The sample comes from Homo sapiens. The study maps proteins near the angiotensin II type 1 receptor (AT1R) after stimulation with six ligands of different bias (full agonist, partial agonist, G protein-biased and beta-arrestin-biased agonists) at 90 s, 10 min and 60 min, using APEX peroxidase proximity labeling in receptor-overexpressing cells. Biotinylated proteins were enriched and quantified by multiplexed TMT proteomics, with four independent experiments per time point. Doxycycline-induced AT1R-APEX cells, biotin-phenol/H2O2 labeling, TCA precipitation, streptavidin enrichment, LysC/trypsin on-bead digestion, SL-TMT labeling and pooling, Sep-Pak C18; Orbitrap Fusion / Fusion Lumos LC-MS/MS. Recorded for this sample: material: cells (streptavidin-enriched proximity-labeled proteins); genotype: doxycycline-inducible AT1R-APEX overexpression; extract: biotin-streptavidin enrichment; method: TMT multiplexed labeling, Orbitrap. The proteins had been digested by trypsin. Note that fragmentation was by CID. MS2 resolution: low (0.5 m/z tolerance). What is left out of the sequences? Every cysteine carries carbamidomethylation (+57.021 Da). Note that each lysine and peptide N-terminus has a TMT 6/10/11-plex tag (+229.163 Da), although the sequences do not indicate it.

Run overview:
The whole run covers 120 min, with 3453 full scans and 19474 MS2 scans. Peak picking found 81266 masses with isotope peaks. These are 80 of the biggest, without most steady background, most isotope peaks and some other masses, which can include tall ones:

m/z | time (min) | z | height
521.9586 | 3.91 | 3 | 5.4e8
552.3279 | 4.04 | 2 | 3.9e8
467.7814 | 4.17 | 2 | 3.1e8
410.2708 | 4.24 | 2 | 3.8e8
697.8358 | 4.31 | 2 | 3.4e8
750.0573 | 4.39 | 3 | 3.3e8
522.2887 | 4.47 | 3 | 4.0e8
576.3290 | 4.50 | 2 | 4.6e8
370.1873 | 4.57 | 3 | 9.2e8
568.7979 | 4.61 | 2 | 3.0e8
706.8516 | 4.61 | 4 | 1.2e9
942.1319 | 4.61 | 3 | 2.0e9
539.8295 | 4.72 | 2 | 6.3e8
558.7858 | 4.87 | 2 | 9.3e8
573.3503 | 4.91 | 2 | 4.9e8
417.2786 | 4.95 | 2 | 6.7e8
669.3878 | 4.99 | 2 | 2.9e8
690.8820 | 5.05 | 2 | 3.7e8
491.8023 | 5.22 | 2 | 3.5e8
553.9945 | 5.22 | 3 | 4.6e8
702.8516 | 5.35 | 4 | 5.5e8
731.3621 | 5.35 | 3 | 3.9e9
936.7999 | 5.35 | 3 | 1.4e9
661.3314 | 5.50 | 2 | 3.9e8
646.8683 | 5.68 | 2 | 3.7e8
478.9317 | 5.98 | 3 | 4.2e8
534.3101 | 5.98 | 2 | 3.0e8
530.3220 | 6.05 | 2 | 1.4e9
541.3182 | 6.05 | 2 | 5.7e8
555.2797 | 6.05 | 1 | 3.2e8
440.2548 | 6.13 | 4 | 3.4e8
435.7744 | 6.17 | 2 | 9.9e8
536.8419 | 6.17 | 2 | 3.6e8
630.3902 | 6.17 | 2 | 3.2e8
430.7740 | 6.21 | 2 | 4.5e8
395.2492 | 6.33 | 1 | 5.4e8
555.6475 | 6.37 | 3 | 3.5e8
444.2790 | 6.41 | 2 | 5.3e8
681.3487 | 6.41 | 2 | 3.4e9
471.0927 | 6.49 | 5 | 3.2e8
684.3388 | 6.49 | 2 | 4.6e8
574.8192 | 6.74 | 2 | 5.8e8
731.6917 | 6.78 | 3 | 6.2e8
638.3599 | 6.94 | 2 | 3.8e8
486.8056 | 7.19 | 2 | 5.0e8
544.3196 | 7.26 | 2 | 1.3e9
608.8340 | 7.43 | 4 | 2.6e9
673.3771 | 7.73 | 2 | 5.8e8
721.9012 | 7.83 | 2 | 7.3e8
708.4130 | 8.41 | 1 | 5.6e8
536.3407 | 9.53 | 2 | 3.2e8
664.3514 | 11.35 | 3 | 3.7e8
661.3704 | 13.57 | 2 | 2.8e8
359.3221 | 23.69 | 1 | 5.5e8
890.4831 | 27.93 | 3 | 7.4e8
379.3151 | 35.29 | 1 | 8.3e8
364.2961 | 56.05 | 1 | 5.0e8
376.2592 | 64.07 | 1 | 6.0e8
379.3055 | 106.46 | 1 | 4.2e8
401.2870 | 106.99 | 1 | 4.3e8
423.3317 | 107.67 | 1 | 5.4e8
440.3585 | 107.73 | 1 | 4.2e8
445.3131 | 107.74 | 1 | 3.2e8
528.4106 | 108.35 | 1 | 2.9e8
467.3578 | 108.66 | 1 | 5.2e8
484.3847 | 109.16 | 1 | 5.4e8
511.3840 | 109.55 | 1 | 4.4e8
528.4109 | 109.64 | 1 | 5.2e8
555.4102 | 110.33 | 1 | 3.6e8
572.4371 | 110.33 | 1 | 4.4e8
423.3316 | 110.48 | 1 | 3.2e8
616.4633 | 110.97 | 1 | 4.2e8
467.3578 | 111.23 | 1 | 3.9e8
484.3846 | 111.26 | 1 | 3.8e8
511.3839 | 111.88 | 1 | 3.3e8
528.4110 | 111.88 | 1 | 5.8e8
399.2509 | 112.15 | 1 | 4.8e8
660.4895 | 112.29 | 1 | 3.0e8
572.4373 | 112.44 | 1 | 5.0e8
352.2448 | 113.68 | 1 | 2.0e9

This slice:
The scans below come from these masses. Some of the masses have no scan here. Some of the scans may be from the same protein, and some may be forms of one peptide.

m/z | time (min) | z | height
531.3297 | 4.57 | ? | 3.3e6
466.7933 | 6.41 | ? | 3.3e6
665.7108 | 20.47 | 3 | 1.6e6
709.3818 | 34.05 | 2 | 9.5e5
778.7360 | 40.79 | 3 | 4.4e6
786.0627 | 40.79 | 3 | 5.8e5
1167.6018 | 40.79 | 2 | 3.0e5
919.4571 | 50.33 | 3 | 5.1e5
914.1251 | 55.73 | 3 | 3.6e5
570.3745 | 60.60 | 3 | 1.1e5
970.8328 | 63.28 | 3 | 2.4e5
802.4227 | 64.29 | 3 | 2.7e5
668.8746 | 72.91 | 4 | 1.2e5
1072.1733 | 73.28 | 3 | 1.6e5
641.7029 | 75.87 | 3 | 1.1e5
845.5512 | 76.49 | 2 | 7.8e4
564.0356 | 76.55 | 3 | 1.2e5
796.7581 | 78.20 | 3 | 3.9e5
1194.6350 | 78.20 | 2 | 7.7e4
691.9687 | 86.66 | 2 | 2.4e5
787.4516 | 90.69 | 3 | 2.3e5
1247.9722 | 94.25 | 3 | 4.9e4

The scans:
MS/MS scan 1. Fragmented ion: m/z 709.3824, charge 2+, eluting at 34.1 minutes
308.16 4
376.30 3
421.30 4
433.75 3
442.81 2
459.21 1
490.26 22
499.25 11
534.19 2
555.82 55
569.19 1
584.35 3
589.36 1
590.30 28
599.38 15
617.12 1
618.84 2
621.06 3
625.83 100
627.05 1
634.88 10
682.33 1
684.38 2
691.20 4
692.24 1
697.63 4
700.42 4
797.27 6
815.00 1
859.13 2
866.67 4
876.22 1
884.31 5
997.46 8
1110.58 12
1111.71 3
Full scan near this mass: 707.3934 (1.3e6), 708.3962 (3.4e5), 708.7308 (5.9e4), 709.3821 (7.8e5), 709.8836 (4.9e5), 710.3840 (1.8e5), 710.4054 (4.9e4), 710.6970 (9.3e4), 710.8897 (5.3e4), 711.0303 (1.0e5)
Potential peptides:
1) NDPQLSLISAM 99%
Protein: Signal transducing adapter molecule 1 (STAM, Q92783)
Fragment ions: y3 308.16, y4 421.30, y5 534.19, y6 621.06, b4 684.38, precursor-H2O++ 700.42, b5 797.27, b6 884.31, b7 997.46, b8 1110.58, b8 M+1 1111.71

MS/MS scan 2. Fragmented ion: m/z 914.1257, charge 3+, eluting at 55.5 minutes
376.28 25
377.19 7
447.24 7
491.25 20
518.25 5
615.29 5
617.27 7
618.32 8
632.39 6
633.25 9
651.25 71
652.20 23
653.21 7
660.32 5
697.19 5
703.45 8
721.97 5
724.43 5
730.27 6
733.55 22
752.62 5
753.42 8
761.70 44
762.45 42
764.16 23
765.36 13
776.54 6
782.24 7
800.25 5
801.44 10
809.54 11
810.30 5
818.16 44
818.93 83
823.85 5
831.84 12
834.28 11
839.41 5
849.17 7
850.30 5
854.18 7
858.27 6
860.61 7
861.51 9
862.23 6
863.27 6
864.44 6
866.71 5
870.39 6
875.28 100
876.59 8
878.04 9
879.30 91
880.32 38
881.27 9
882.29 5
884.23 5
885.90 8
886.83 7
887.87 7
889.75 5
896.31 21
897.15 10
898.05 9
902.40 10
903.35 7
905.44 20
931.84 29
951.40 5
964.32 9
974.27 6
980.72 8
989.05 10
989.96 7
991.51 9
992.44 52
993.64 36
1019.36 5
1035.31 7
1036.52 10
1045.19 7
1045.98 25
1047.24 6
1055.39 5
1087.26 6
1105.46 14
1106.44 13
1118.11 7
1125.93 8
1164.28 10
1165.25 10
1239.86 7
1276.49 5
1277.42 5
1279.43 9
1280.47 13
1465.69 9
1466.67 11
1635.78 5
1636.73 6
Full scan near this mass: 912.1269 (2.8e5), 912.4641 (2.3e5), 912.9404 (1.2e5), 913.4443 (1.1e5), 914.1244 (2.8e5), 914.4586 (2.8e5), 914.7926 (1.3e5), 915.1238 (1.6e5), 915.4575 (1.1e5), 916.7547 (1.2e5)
Potential peptides:
1) ATSEMNTAEDWGLILDICDK 99%
Protein: Signal transducing adapter molecule 1 (STAM, Q92783)
Fragment ions: y1 376.28, y1 M+1 377.19, y2 491.25, b4 618.32, y3-H2O 633.25, y3 651.25, y3 M+1 652.20, b11++ 733.55, b12++ 761.70, y4 764.16, b13-H2O++ 809.54, b13++ 818.16, b14++ 875.28, y5 879.30, y5 M+1 880.32, b15++ 931.84, b7 964.32, b16++ 989.05, y6 992.44, b8 1035.31, b17-H2O++ 1036.52, b17++ 1045.98, y7 1105.46, b18++ 1125.93, b9 1164.28, b10 1279.43, b11 1465.69, b13 1635.78, b13 M+1 1636.73

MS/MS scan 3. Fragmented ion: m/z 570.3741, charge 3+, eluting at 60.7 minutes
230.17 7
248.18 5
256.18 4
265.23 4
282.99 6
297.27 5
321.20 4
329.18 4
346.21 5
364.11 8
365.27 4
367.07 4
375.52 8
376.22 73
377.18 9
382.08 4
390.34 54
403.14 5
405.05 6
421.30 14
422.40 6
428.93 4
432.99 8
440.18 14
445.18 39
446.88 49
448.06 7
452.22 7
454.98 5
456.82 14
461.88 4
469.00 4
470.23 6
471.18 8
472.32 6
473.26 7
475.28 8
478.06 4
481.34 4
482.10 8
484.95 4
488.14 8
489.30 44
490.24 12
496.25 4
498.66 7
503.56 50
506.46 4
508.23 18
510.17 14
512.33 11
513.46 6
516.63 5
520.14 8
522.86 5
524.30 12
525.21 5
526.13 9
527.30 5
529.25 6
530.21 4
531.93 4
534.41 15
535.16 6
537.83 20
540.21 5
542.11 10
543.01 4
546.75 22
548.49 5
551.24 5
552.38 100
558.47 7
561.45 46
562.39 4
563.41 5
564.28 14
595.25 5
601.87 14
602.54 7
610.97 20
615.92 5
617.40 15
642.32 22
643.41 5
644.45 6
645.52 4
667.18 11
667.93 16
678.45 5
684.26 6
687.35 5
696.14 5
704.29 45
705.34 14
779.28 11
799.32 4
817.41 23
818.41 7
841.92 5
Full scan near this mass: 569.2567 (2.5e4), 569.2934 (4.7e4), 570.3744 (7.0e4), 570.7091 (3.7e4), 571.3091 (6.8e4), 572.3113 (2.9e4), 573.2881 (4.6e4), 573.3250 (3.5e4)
Potential peptides:
1) SVILHLLSQLK 99%
Protein: Oxysterol-binding protein-related protein 11 (OSBPL11, Q9BXB4)
Fragment ions: y1 376.22, y1 M+1 377.18, b5++ 390.34, b6++ 446.88, y2 489.30, y2 M+1 490.24, b7++ 503.56, b3 529.25, y7++ 534.41, b8-H2O++ 537.83, b8++ 546.75, precursor-H2O+++ 564.28, b9-H2O++ 601.87, b9++ 610.97, y3 617.40, b4 642.32, b4 M+1 643.41, y4 704.29, y4 M+1 705.34, b5 779.28, y5 817.41, y5 M+1 818.41

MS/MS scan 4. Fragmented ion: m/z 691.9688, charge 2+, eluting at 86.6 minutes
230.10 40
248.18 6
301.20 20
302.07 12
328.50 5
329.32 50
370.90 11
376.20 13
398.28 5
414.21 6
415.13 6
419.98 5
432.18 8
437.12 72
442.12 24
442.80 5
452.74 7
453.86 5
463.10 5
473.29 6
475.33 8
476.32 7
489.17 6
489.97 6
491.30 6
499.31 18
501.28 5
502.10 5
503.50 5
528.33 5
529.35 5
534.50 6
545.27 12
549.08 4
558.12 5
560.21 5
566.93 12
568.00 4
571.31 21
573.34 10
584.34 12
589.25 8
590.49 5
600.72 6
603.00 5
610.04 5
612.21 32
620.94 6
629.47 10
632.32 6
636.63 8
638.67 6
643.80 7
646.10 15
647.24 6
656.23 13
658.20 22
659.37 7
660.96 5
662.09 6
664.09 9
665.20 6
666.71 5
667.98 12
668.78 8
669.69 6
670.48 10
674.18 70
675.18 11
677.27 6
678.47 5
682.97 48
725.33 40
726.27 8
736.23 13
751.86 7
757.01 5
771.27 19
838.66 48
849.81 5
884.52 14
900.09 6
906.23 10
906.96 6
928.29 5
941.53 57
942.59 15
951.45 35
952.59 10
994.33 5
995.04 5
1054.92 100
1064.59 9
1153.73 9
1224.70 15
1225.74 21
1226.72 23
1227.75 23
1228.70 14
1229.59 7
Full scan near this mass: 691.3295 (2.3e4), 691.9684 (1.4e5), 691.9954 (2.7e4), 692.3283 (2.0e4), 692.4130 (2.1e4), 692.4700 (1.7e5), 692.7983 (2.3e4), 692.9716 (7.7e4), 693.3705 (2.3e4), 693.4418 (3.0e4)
Potential peptides:
1) VLGLLLLLGSR 99%
Protein: Protein Shroom1 (SHROOM1, Q2M3G4)
Fragment ions: a1 301.20, y4-NH3 415.13, y4 432.18, b2 442.12, b3 499.31, y5 545.27, a4 584.34, b4 612.21, y6 658.20, y6 M+1 659.37, precursor-H2O++ 682.97, b5 725.33, b5 M+1 726.27, y7 771.27, b6 838.66, y8 884.52, y9 941.53, y9 M+1 942.59, b7 951.45, b7 M+1 952.59, y10 1054.92, b8 1064.59

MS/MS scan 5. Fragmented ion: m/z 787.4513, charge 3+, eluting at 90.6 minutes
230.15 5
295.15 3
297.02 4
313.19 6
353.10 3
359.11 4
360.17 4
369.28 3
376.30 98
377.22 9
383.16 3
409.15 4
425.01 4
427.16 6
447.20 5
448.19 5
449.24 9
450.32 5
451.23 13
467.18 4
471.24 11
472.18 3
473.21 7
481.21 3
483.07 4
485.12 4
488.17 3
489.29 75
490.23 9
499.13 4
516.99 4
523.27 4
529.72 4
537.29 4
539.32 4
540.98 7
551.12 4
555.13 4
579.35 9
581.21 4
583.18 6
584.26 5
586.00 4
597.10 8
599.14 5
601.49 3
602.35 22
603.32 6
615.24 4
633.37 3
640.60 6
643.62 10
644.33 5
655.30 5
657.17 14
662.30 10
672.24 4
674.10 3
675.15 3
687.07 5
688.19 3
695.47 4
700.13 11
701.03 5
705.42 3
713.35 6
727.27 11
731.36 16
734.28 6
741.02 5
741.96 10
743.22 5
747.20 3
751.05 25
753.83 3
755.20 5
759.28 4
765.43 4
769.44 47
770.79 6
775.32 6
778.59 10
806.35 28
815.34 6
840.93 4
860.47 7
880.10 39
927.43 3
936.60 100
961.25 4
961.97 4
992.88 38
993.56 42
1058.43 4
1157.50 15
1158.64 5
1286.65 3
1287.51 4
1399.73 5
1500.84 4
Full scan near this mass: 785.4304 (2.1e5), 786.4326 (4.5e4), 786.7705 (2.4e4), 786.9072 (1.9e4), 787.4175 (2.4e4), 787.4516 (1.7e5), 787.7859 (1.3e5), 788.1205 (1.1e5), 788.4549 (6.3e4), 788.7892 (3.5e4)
Potential peptides:
1) VVDELCLVELTEEILK 99%
Protein: Rap guanine nucleotide exchange factor 1 (RAPGEF1, Q13905)
Fragment ions: y1 376.30, y1 M+1 377.22, y2-H2O 471.24, y2-H2O M+1 472.18, y2 489.29, y2 M+1 490.23, b8++ 579.35, y3 602.35, y3 M+1 603.32, b9++ or y9-NH3++ 643.62, b4 672.24, b10++ or y10-NH3++ 700.13, y4-H2O 713.35, y4 731.36, b11-H2O++ 741.96, b11++ 751.05, b12-H2O++ 806.35, b12++ 815.34, y5 860.47, b13++ 880.10, b14++ 936.60, b15++ 992.88, b7 1058.43, b8 1157.50, b8 M+1 1158.64, b9 1286.65, b10 1399.73, b11 1500.84

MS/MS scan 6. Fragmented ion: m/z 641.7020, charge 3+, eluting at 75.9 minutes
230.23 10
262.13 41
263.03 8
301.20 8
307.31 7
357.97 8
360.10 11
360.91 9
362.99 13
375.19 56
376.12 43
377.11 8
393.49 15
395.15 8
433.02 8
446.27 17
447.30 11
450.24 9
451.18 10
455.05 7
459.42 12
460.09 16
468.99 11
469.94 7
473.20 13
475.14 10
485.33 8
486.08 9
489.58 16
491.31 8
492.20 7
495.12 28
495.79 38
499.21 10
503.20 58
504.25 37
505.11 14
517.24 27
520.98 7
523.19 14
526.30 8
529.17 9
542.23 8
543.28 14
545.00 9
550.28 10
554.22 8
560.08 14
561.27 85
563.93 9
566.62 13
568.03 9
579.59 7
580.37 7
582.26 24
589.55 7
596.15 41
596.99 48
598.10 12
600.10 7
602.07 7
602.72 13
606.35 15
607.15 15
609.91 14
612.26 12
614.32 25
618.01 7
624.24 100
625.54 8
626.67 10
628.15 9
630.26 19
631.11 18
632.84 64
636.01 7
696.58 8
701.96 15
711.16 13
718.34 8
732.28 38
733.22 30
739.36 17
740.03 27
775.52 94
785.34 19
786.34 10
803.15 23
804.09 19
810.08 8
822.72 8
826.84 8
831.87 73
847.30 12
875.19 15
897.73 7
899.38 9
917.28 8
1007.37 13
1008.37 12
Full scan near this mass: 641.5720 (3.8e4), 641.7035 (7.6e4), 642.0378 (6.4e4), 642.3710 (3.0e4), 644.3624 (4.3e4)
Potential peptides:
1) FLTMLTAIATQGAISR 99%
Protein: Neuropilin-2 (NRP2, O60462)
Fragment ions: y2 262.13, y3 375.19, y4 446.27, y5 503.20, y11++ 545.00, b8++ 561.27, b9++ 596.15, b11++ 711.16, y7 732.28, b12++ 739.36, b14++ 831.87, b15++ 875.19, b7 1007.37

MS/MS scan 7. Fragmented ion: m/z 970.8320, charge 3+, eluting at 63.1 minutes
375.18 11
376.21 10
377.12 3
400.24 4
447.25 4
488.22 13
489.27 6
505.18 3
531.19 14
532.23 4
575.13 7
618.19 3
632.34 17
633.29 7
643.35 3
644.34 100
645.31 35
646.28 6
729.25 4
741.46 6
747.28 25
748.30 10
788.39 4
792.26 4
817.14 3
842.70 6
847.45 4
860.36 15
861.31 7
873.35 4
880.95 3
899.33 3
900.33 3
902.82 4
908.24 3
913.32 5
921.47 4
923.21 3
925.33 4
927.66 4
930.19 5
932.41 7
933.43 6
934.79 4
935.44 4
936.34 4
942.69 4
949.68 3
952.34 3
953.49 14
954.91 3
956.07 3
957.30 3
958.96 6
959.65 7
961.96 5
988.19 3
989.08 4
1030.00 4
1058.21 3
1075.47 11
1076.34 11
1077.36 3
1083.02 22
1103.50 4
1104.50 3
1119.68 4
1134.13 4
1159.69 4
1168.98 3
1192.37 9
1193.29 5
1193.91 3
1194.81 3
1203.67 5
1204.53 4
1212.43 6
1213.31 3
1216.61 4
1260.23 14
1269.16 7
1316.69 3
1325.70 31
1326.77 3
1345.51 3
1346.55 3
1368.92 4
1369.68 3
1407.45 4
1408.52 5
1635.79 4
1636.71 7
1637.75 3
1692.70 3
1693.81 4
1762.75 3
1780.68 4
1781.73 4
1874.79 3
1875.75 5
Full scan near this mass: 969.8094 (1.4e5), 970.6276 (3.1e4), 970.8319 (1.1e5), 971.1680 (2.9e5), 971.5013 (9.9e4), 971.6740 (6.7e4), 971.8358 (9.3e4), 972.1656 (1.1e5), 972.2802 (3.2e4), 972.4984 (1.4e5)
Potential peptides:
1) GLMLPPPPALEDDMESQLDGSLISR 99%
Protein: Isoform Alpha of Nectin-2 (NECTIN2, Q92692-2)
Fragment ions: y3 375.18, b2 400.24, y4 488.22, y4 M+1 489.27, b3 531.19, b3 M+1 532.23, y6 632.34, y6 M+1 633.29, b4 644.34, b4 M+1 645.31, y7-H2O 729.25, b5 741.46, y7 747.28, y7 M+1 748.30, b13++ 788.39, y8 860.36, y8 M+1 861.31, b7 935.44, b16++ 961.96, y10 1075.47, y20-H2O++ 1076.34, b18++ 1083.02, b9 1103.50, b9 M+1 1104.50, y21++ 1134.13, b10 1216.61

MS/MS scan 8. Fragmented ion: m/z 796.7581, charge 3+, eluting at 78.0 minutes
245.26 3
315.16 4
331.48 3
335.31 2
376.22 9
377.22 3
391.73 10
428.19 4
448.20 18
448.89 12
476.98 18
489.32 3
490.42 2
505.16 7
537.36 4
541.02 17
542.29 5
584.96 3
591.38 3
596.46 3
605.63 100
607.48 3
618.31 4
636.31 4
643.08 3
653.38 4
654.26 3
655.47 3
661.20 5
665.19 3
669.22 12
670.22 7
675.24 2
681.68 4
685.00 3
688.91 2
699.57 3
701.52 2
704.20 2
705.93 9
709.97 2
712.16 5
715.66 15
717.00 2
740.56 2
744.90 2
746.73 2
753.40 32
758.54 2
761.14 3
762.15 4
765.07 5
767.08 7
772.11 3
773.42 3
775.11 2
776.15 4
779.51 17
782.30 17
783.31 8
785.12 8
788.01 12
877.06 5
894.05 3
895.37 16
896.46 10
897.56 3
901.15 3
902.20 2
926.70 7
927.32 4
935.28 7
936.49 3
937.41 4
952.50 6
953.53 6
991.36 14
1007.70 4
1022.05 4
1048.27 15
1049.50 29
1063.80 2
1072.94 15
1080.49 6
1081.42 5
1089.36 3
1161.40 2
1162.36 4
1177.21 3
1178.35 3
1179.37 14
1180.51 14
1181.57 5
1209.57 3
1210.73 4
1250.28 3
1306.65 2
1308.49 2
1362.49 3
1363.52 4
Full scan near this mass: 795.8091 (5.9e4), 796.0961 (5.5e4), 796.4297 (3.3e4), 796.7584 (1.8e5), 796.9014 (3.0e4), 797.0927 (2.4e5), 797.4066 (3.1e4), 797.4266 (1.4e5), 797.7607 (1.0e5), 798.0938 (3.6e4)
Potential peptides:
1) TPIQILGQEPDAEMVEYLI 99%
Protein: Angiomotin (AMOT, Q4VCS5)
Fragment ions: b5++ 391.73, b2 428.19, b6++ 448.20, b9++ 605.63, b4 669.22, b4 M+1 670.22, b5 782.30, b5 M+1 783.31, b6 895.37, b6 M+1 896.46, b7 952.50, b16++ 991.36, b17++ 1072.94, b8 1080.49, y10 1179.37, b9 1209.57, b10 1306.65, y11 1308.49

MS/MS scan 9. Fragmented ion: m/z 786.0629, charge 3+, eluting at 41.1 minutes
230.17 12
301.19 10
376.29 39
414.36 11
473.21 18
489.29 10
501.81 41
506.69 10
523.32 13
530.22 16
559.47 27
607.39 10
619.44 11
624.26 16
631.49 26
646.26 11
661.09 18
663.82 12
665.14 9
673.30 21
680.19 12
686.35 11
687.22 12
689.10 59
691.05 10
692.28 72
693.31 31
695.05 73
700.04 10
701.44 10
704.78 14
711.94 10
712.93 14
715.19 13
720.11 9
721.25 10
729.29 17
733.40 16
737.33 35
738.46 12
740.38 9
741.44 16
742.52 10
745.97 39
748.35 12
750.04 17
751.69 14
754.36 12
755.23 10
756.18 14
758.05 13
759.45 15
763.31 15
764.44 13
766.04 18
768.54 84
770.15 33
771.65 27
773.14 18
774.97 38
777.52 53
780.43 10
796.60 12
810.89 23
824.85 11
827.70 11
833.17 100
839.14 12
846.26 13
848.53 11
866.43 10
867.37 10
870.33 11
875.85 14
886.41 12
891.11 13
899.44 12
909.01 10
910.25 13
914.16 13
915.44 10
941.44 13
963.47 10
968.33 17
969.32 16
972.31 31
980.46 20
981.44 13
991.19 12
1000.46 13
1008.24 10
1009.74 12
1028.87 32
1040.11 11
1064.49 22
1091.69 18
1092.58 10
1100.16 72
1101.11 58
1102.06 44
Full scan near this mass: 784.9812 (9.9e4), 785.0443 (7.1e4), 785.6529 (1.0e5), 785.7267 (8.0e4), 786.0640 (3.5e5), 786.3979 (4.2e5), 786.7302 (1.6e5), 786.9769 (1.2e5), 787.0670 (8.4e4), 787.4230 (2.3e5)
Potential peptides:
1) AIYDFEAAEDNELTFK + a sodium ion in place of a proton (+21.982 Da) (site open) 90%
Protein: Signal transducing adapter molecule 1 (STAM, Q92783)
Fragment ions: b1 301.19, y1 376.29, b2 414.36, y2 523.32, y3 624.26, b10++ 689.10, b4 692.28, b4 M+1 693.31, y10++ 695.05, y4 737.33, y4 M+1 738.46, b11++ 745.97, y11++ 759.45, y12++ 833.17, y5 866.43, b6 968.33, y14++ 972.31, y6 980.46, y6 M+1 981.44, y15++ 1028.87

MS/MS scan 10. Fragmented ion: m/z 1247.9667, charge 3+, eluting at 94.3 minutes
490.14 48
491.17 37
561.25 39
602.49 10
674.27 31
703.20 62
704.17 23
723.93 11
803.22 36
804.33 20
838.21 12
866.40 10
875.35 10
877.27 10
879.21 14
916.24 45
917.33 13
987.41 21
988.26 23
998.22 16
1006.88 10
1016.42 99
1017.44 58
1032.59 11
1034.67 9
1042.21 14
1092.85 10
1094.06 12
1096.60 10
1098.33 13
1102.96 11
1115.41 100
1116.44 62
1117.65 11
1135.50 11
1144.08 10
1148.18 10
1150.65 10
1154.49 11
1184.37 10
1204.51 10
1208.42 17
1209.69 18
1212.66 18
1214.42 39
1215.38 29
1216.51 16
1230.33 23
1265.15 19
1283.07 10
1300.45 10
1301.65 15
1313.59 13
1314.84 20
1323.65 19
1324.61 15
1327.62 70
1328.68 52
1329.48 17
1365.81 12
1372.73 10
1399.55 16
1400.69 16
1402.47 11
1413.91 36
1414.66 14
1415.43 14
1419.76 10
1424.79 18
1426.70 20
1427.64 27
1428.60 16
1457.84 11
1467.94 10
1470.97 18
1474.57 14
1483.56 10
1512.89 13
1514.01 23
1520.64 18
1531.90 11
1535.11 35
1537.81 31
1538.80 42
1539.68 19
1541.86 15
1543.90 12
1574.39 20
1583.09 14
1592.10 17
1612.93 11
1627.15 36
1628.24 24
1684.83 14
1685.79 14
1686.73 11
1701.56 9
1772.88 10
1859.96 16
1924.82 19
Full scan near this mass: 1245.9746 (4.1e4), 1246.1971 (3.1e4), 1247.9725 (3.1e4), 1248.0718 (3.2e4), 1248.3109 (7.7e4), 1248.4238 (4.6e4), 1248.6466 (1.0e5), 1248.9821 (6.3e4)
Potential peptides:
1) NFPDPDTPPLTIFSSNDDIVLVQALELADEAR 90%
Protein: Ubiquitin thioesterase OTU1 (YOD1, Q5VVQ6)
Fragment ions: y4 490.14, y5 561.25, y6 674.27, b4 703.20, b4 M+1 704.17, y7 803.22, y7 M+1 804.33, y8 916.24, y8 M+1 917.33, y9 987.41, b7 1016.42, b7 M+1 1017.44, y20++ 1102.96, y10 1115.41, y10 M+1 1116.44, y11 1214.42, y11 M+1 1215.38, b10 1323.65, b10 M+1 1324.61, y12 1327.62, y12 M+1 1328.68, b24++ 1413.91, b11 1424.79, y13 1426.70, b12-NH3 or y28++ 1520.64, b26++ 1535.11, b12 1537.81, b28++ 1627.15, b13 1684.83, b13 M+1 1685.79

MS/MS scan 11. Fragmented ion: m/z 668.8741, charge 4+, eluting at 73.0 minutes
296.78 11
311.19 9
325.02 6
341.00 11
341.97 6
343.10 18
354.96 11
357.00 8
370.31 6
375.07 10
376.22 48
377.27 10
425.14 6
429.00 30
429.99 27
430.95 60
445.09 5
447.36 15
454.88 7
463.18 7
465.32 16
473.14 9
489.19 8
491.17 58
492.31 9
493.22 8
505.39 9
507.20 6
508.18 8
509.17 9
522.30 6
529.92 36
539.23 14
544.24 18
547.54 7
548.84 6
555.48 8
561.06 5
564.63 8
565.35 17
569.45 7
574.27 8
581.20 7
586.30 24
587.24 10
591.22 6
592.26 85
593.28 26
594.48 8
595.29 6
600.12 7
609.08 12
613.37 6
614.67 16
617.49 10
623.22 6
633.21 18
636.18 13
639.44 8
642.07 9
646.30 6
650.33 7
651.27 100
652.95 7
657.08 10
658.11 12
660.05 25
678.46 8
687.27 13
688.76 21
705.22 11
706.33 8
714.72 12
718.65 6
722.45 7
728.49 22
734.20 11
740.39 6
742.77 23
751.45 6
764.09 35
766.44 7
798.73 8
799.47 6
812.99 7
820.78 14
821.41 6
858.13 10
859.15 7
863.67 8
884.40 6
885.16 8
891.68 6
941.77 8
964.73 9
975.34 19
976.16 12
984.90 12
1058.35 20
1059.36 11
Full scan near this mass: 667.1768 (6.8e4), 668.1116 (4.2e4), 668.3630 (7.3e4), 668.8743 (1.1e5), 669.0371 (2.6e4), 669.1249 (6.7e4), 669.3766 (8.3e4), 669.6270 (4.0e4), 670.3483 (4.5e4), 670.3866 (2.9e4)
Potential peptides:
1) LQEEEAELQQVLQLSLTDK 99%
Protein: Ankyrin repeat domain-containing protein 13A (ANKRD13A, Q8IZ07)
Fragment ions: b1 343.10, y1 376.22, y1 M+1 377.27, y2-H2O 473.14, y2 491.17, y2 M+1 492.31, b7++ 529.92, y3 592.26, y3 M+1 593.28, y9++ 623.22, b9++ 650.33, y10++ or y4-H2O 687.27, y4 or b10-H2O++ 705.22, y11++ 751.45, b11++ 764.09, b13++ 884.40, b7 1058.35, b7 M+1 1059.36

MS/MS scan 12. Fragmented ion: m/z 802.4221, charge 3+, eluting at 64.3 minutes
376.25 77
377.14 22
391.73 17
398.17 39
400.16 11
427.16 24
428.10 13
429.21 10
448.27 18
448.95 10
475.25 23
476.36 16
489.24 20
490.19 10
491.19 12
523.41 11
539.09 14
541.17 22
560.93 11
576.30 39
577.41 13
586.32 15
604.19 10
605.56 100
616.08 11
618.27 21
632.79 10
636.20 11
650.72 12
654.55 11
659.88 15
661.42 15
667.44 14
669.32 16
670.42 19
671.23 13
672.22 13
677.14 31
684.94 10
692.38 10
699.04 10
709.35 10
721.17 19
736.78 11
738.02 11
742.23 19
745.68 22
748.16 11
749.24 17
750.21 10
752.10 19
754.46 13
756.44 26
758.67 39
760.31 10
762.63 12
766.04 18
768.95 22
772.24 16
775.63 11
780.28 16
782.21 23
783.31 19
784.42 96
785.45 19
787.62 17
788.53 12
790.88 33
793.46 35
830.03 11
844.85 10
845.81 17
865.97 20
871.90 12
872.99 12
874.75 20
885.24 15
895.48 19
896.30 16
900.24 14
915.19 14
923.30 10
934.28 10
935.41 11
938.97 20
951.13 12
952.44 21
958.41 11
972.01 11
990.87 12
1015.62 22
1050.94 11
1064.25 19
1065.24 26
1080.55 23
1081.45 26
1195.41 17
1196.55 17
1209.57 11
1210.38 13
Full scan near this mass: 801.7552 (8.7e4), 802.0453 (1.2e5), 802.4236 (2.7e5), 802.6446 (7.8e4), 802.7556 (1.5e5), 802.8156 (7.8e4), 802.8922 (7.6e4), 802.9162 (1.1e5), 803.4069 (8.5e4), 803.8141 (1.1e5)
Potential peptides:
1) TPIQILGQEPDAEM[Oxidation]VEYLI with an M+1 precursor 65%
Protein: Angiomotin (AMOT, Q4VCS5), if the peptide is right
Fragment ions: a2 400.16, b3 541.17, b9++ 605.56, y5 636.20, b4 669.32, b5 782.21, b6 895.48, b7 952.44, b8 or b17++ 1080.55, y10 1195.41, b9 1209.57

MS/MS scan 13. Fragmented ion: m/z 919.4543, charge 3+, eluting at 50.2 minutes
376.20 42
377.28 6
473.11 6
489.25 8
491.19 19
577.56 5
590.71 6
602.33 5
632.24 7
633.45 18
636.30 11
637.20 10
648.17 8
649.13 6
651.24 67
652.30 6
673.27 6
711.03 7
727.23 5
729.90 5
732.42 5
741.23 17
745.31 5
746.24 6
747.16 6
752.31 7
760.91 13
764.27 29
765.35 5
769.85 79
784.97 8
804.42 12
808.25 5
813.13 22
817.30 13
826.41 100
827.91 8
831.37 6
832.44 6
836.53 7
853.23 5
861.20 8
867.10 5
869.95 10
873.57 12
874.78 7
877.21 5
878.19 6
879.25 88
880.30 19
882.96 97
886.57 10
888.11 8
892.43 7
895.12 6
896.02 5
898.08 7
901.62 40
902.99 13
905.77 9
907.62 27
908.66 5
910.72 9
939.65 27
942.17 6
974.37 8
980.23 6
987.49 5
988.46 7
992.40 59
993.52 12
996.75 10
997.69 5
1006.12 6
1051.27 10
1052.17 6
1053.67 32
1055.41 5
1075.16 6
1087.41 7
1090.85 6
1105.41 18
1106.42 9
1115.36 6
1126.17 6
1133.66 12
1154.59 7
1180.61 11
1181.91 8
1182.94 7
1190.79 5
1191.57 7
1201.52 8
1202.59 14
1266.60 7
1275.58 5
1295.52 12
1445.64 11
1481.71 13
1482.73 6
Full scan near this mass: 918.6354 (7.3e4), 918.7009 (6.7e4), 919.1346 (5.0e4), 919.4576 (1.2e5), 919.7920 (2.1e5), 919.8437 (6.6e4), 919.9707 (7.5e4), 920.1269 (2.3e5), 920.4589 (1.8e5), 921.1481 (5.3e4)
Relative to scan 2, this peptide measures about 15.99 Da heavier. Recurring here: that scan's y1, y2, y3, y4, y6 and y7. Shifted by that mass, divided by the ion's charge: scan 2's b8 to 1051.27, b10 to 1295.52, b11++ to 741.23, b12++ to 769.85, b13++ to 826.41.
Potential peptides:
1) ATSEM[Oxidation]NTAEDWGLILDICDK 99%
Protein: Signal transducing adapter molecule 1 (STAM, Q92783)
Fragment ions: y1 376.20, y1 M+1 377.28, b3 489.25, y2 491.19, b10++ 648.17, y3 651.24, y3 M+1 652.30, b11++ 741.23, b12-H2O++ 760.91, y4 764.27, b12++ 769.85, b13-H2O++ 817.30, b13++ 826.41, y5 or b6 879.25, b14++ 882.96, y14++ or b15++ 939.65, y6-H2O 974.37, y6 992.40, y6 M+1 993.52, b16++ or y15++ 996.75, b8 1051.27, b8 M+1 1052.17, b17++ 1053.67, y7 1105.41, y7 M+1 1106.42, b18++ 1133.66, y8-NH3 1201.52, y9 1275.58, b10 1295.52

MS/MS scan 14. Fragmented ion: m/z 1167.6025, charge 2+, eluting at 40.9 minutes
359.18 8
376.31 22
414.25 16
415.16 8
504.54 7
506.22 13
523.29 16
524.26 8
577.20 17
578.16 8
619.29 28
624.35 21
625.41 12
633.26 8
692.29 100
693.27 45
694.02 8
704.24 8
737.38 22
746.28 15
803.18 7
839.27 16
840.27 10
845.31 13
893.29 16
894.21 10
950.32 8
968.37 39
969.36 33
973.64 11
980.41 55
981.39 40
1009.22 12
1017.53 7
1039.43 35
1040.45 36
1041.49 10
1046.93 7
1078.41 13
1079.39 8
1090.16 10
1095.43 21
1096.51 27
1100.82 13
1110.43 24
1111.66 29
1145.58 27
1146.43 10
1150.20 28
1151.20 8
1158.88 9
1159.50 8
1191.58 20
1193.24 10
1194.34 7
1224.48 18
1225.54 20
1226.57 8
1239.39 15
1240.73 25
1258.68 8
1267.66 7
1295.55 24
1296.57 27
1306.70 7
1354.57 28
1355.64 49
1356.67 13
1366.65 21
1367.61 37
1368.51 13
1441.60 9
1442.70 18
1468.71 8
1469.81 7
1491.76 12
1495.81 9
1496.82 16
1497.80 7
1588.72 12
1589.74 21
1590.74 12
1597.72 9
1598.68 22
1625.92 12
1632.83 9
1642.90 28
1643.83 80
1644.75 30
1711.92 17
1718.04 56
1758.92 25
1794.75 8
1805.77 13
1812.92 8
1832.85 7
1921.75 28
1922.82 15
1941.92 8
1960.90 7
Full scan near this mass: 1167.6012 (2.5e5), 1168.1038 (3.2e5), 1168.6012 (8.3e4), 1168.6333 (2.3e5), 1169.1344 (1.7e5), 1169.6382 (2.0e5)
Relative to scan 9, this peptide measures about 21.98 Da lighter. Recurring here: scan 9's b2, b4, b6, y1, y2, y3, y4 and y6. Moved by the same mass, divided by the ion's charge: that scan's y15++ to 1017.53.
Potential peptides:
1) AIYDFEAAEDNELTFK 99%
Protein: Signal transducing adapter molecule 1 (STAM, Q92783)
Fragment ions: y1-NH3 359.18, y1 376.31, b2 414.25, y2-NH3 506.22, y2 523.29, y2 M+1 524.26, b3 577.20, b3 M+1 578.16, y3 624.35, b4 692.29, b4 M+1 693.27, y4 737.38, b5 839.27, b5 M+1 840.27, b6-H2O 950.32, b6 968.37, y6 980.41, y6 M+1 981.39, y15++ 1017.53, b7 1039.43, y7 1095.43, b8 1110.43, y8 1224.48, b9 1239.39, y9 1295.55, b10 1354.57, y10 1366.65, b11 1468.71, b11 M+1 1469.81, y11 1495.81, b12 1597.72, b14-NH3 1794.75

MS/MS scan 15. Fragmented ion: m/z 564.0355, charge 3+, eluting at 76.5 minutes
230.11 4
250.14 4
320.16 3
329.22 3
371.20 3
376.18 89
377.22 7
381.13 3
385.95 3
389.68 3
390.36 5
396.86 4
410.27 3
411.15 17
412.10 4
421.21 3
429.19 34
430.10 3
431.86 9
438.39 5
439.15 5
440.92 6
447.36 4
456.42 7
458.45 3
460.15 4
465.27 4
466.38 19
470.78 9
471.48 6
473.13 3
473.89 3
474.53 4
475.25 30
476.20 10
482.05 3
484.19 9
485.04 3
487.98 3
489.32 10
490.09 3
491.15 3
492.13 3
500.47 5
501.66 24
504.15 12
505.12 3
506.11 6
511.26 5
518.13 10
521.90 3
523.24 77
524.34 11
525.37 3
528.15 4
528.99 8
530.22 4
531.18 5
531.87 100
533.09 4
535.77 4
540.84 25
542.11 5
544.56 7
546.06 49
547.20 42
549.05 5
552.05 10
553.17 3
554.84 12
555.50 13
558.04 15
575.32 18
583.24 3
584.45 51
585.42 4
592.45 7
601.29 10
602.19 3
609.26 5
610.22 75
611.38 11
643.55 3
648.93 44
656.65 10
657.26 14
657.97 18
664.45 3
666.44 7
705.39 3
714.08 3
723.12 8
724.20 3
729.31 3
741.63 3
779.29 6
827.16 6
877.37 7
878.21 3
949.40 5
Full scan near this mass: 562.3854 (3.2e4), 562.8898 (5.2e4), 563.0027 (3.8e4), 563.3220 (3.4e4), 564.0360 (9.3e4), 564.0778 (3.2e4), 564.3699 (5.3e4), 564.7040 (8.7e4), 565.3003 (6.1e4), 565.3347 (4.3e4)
Potential peptides:
1) IPLLLTSLSFK 98%
Protein: Protein RRP5 homolog (PDCD11, Q14690)
Fragment ions: y1 376.18, y1 M+1 377.22, b6-H2O++ 431.86, b7-H2O++ 475.25, b7++ 484.19, y2 523.24, y2 M+1 524.34, b8-H2O++ 531.87, b8++ 540.84, precursor-H2O+++ 558.04, b9-H2O++ 575.32, b9++ 584.45, y3 610.22, y3 M+1 611.38, b10-H2O++ 648.93, b10++ 657.97, b4 666.44

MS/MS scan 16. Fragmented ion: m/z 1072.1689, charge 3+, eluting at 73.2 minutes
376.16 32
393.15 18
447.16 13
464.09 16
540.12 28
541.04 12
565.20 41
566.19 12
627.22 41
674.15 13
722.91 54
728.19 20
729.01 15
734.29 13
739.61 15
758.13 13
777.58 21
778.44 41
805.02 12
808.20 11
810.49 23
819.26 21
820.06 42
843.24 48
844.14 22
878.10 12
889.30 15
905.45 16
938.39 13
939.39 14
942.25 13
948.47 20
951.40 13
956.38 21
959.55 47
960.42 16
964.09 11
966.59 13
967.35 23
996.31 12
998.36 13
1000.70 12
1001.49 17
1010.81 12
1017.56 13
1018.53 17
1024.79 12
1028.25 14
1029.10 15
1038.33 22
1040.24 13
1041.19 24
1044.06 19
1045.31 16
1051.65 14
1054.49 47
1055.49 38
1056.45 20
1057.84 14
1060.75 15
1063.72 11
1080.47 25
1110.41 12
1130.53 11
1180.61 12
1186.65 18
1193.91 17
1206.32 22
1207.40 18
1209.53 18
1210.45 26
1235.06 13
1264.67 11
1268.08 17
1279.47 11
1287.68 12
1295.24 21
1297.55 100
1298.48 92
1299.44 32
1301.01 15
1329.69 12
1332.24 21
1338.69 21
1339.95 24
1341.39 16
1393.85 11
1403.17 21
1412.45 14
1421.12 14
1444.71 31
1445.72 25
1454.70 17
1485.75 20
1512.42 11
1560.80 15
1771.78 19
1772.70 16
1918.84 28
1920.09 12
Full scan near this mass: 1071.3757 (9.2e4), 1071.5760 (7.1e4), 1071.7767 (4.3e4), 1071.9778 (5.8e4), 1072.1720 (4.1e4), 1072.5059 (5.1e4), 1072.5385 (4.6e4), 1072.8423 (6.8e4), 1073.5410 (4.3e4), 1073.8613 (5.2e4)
Potential peptides:
1) SFTPASFLEEDTTDFPDELDTSFFAR 99%
Protein: Inactive rhomboid protein 1 (RHBDF1, Q96CC6)
Fragment ions: y3-NH3 376.16, y3 393.15, b2 464.09, y4 540.12, y4 M+1 541.04, b3 565.20, b3 M+1 566.19, y5 627.22, y12++ 722.91, y6 728.19, y7 843.24, y7 M+1 844.14, y8-H2O 938.39, y8 956.38, b15++ 959.55, b7 967.35, b8 1080.47, b19++ 1186.65, b9 1209.53, b20-H2O++ 1235.06, y11-H2O 1279.47, y11 1297.55, y11 M+1 1298.48, y12 1444.71, y12 M+1 1445.72

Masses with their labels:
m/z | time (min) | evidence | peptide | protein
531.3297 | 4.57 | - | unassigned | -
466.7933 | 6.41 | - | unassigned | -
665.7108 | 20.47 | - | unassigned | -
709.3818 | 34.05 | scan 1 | NDPQLSLISAM | STAM
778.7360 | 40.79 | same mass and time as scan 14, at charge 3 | AIYDFEAAEDNELTFK | STAM
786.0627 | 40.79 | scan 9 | AIYDFEAAEDNELTFK and a sodium ion in place of a proton (+21.982 Da), position not fixed by the fragments | STAM
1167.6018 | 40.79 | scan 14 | AIYDFEAAEDNELTFK | STAM
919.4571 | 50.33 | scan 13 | ATSEM[Oxidation]NTAEDWGLILDICDK | STAM
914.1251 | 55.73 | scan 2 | ATSEMNTAEDWGLILDICDK | STAM
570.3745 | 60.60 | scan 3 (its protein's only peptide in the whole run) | SVILHLLSQLK | OSBPL11 (rests on one peptide)
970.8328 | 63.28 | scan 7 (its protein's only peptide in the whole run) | GLMLPPPPALEDDMESQLDGSLISR | NECTIN2 (rests on one peptide)
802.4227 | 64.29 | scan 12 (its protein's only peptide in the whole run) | TPIQILGQEPDAEM[Oxidation]VEYLI with an M+1 precursor (uncertain) | AMOT, if the peptide is right (rests on one peptide)
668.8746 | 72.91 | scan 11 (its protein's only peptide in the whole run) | LQEEEAELQQVLQLSLTDK | ANKRD13A (rests on one peptide)
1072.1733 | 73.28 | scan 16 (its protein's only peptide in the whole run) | SFTPASFLEEDTTDFPDELDTSFFAR | RHBDF1 (rests on one peptide)
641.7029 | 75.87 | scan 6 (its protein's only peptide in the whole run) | FLTMLTAIATQGAISR | NRP2 (rests on one peptide)
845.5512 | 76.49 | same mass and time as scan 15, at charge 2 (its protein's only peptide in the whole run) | IPLLLTSLSFK | PDCD11 (rests on one peptide)
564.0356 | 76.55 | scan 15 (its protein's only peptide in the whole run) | IPLLLTSLSFK | PDCD11 (rests on one peptide)
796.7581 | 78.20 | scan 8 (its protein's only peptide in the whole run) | TPIQILGQEPDAEMVEYLI | AMOT (rests on one peptide)
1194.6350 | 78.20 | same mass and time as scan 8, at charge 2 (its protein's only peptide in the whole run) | TPIQILGQEPDAEMVEYLI | AMOT (rests on one peptide)
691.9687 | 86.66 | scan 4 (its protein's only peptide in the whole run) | VLGLLLLLGSR | SHROOM1 (rests on one peptide)
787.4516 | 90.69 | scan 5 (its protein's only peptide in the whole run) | VVDELCLVELTEEILK | RAPGEF1 (rests on one peptide)
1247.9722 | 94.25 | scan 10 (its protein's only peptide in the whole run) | NFPDPDTPPLTIFSSNDDIVLVQALELADEAR | YOD1 (rests on one peptide)

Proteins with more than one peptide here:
- Scans 1, 2, 9, 13 and 14: 3 peptides of Signal transducing adapter molecule 1 (STAM, Q92783). These scans cover residues 16-35, 121-131 and 217-232 of its 540 residues.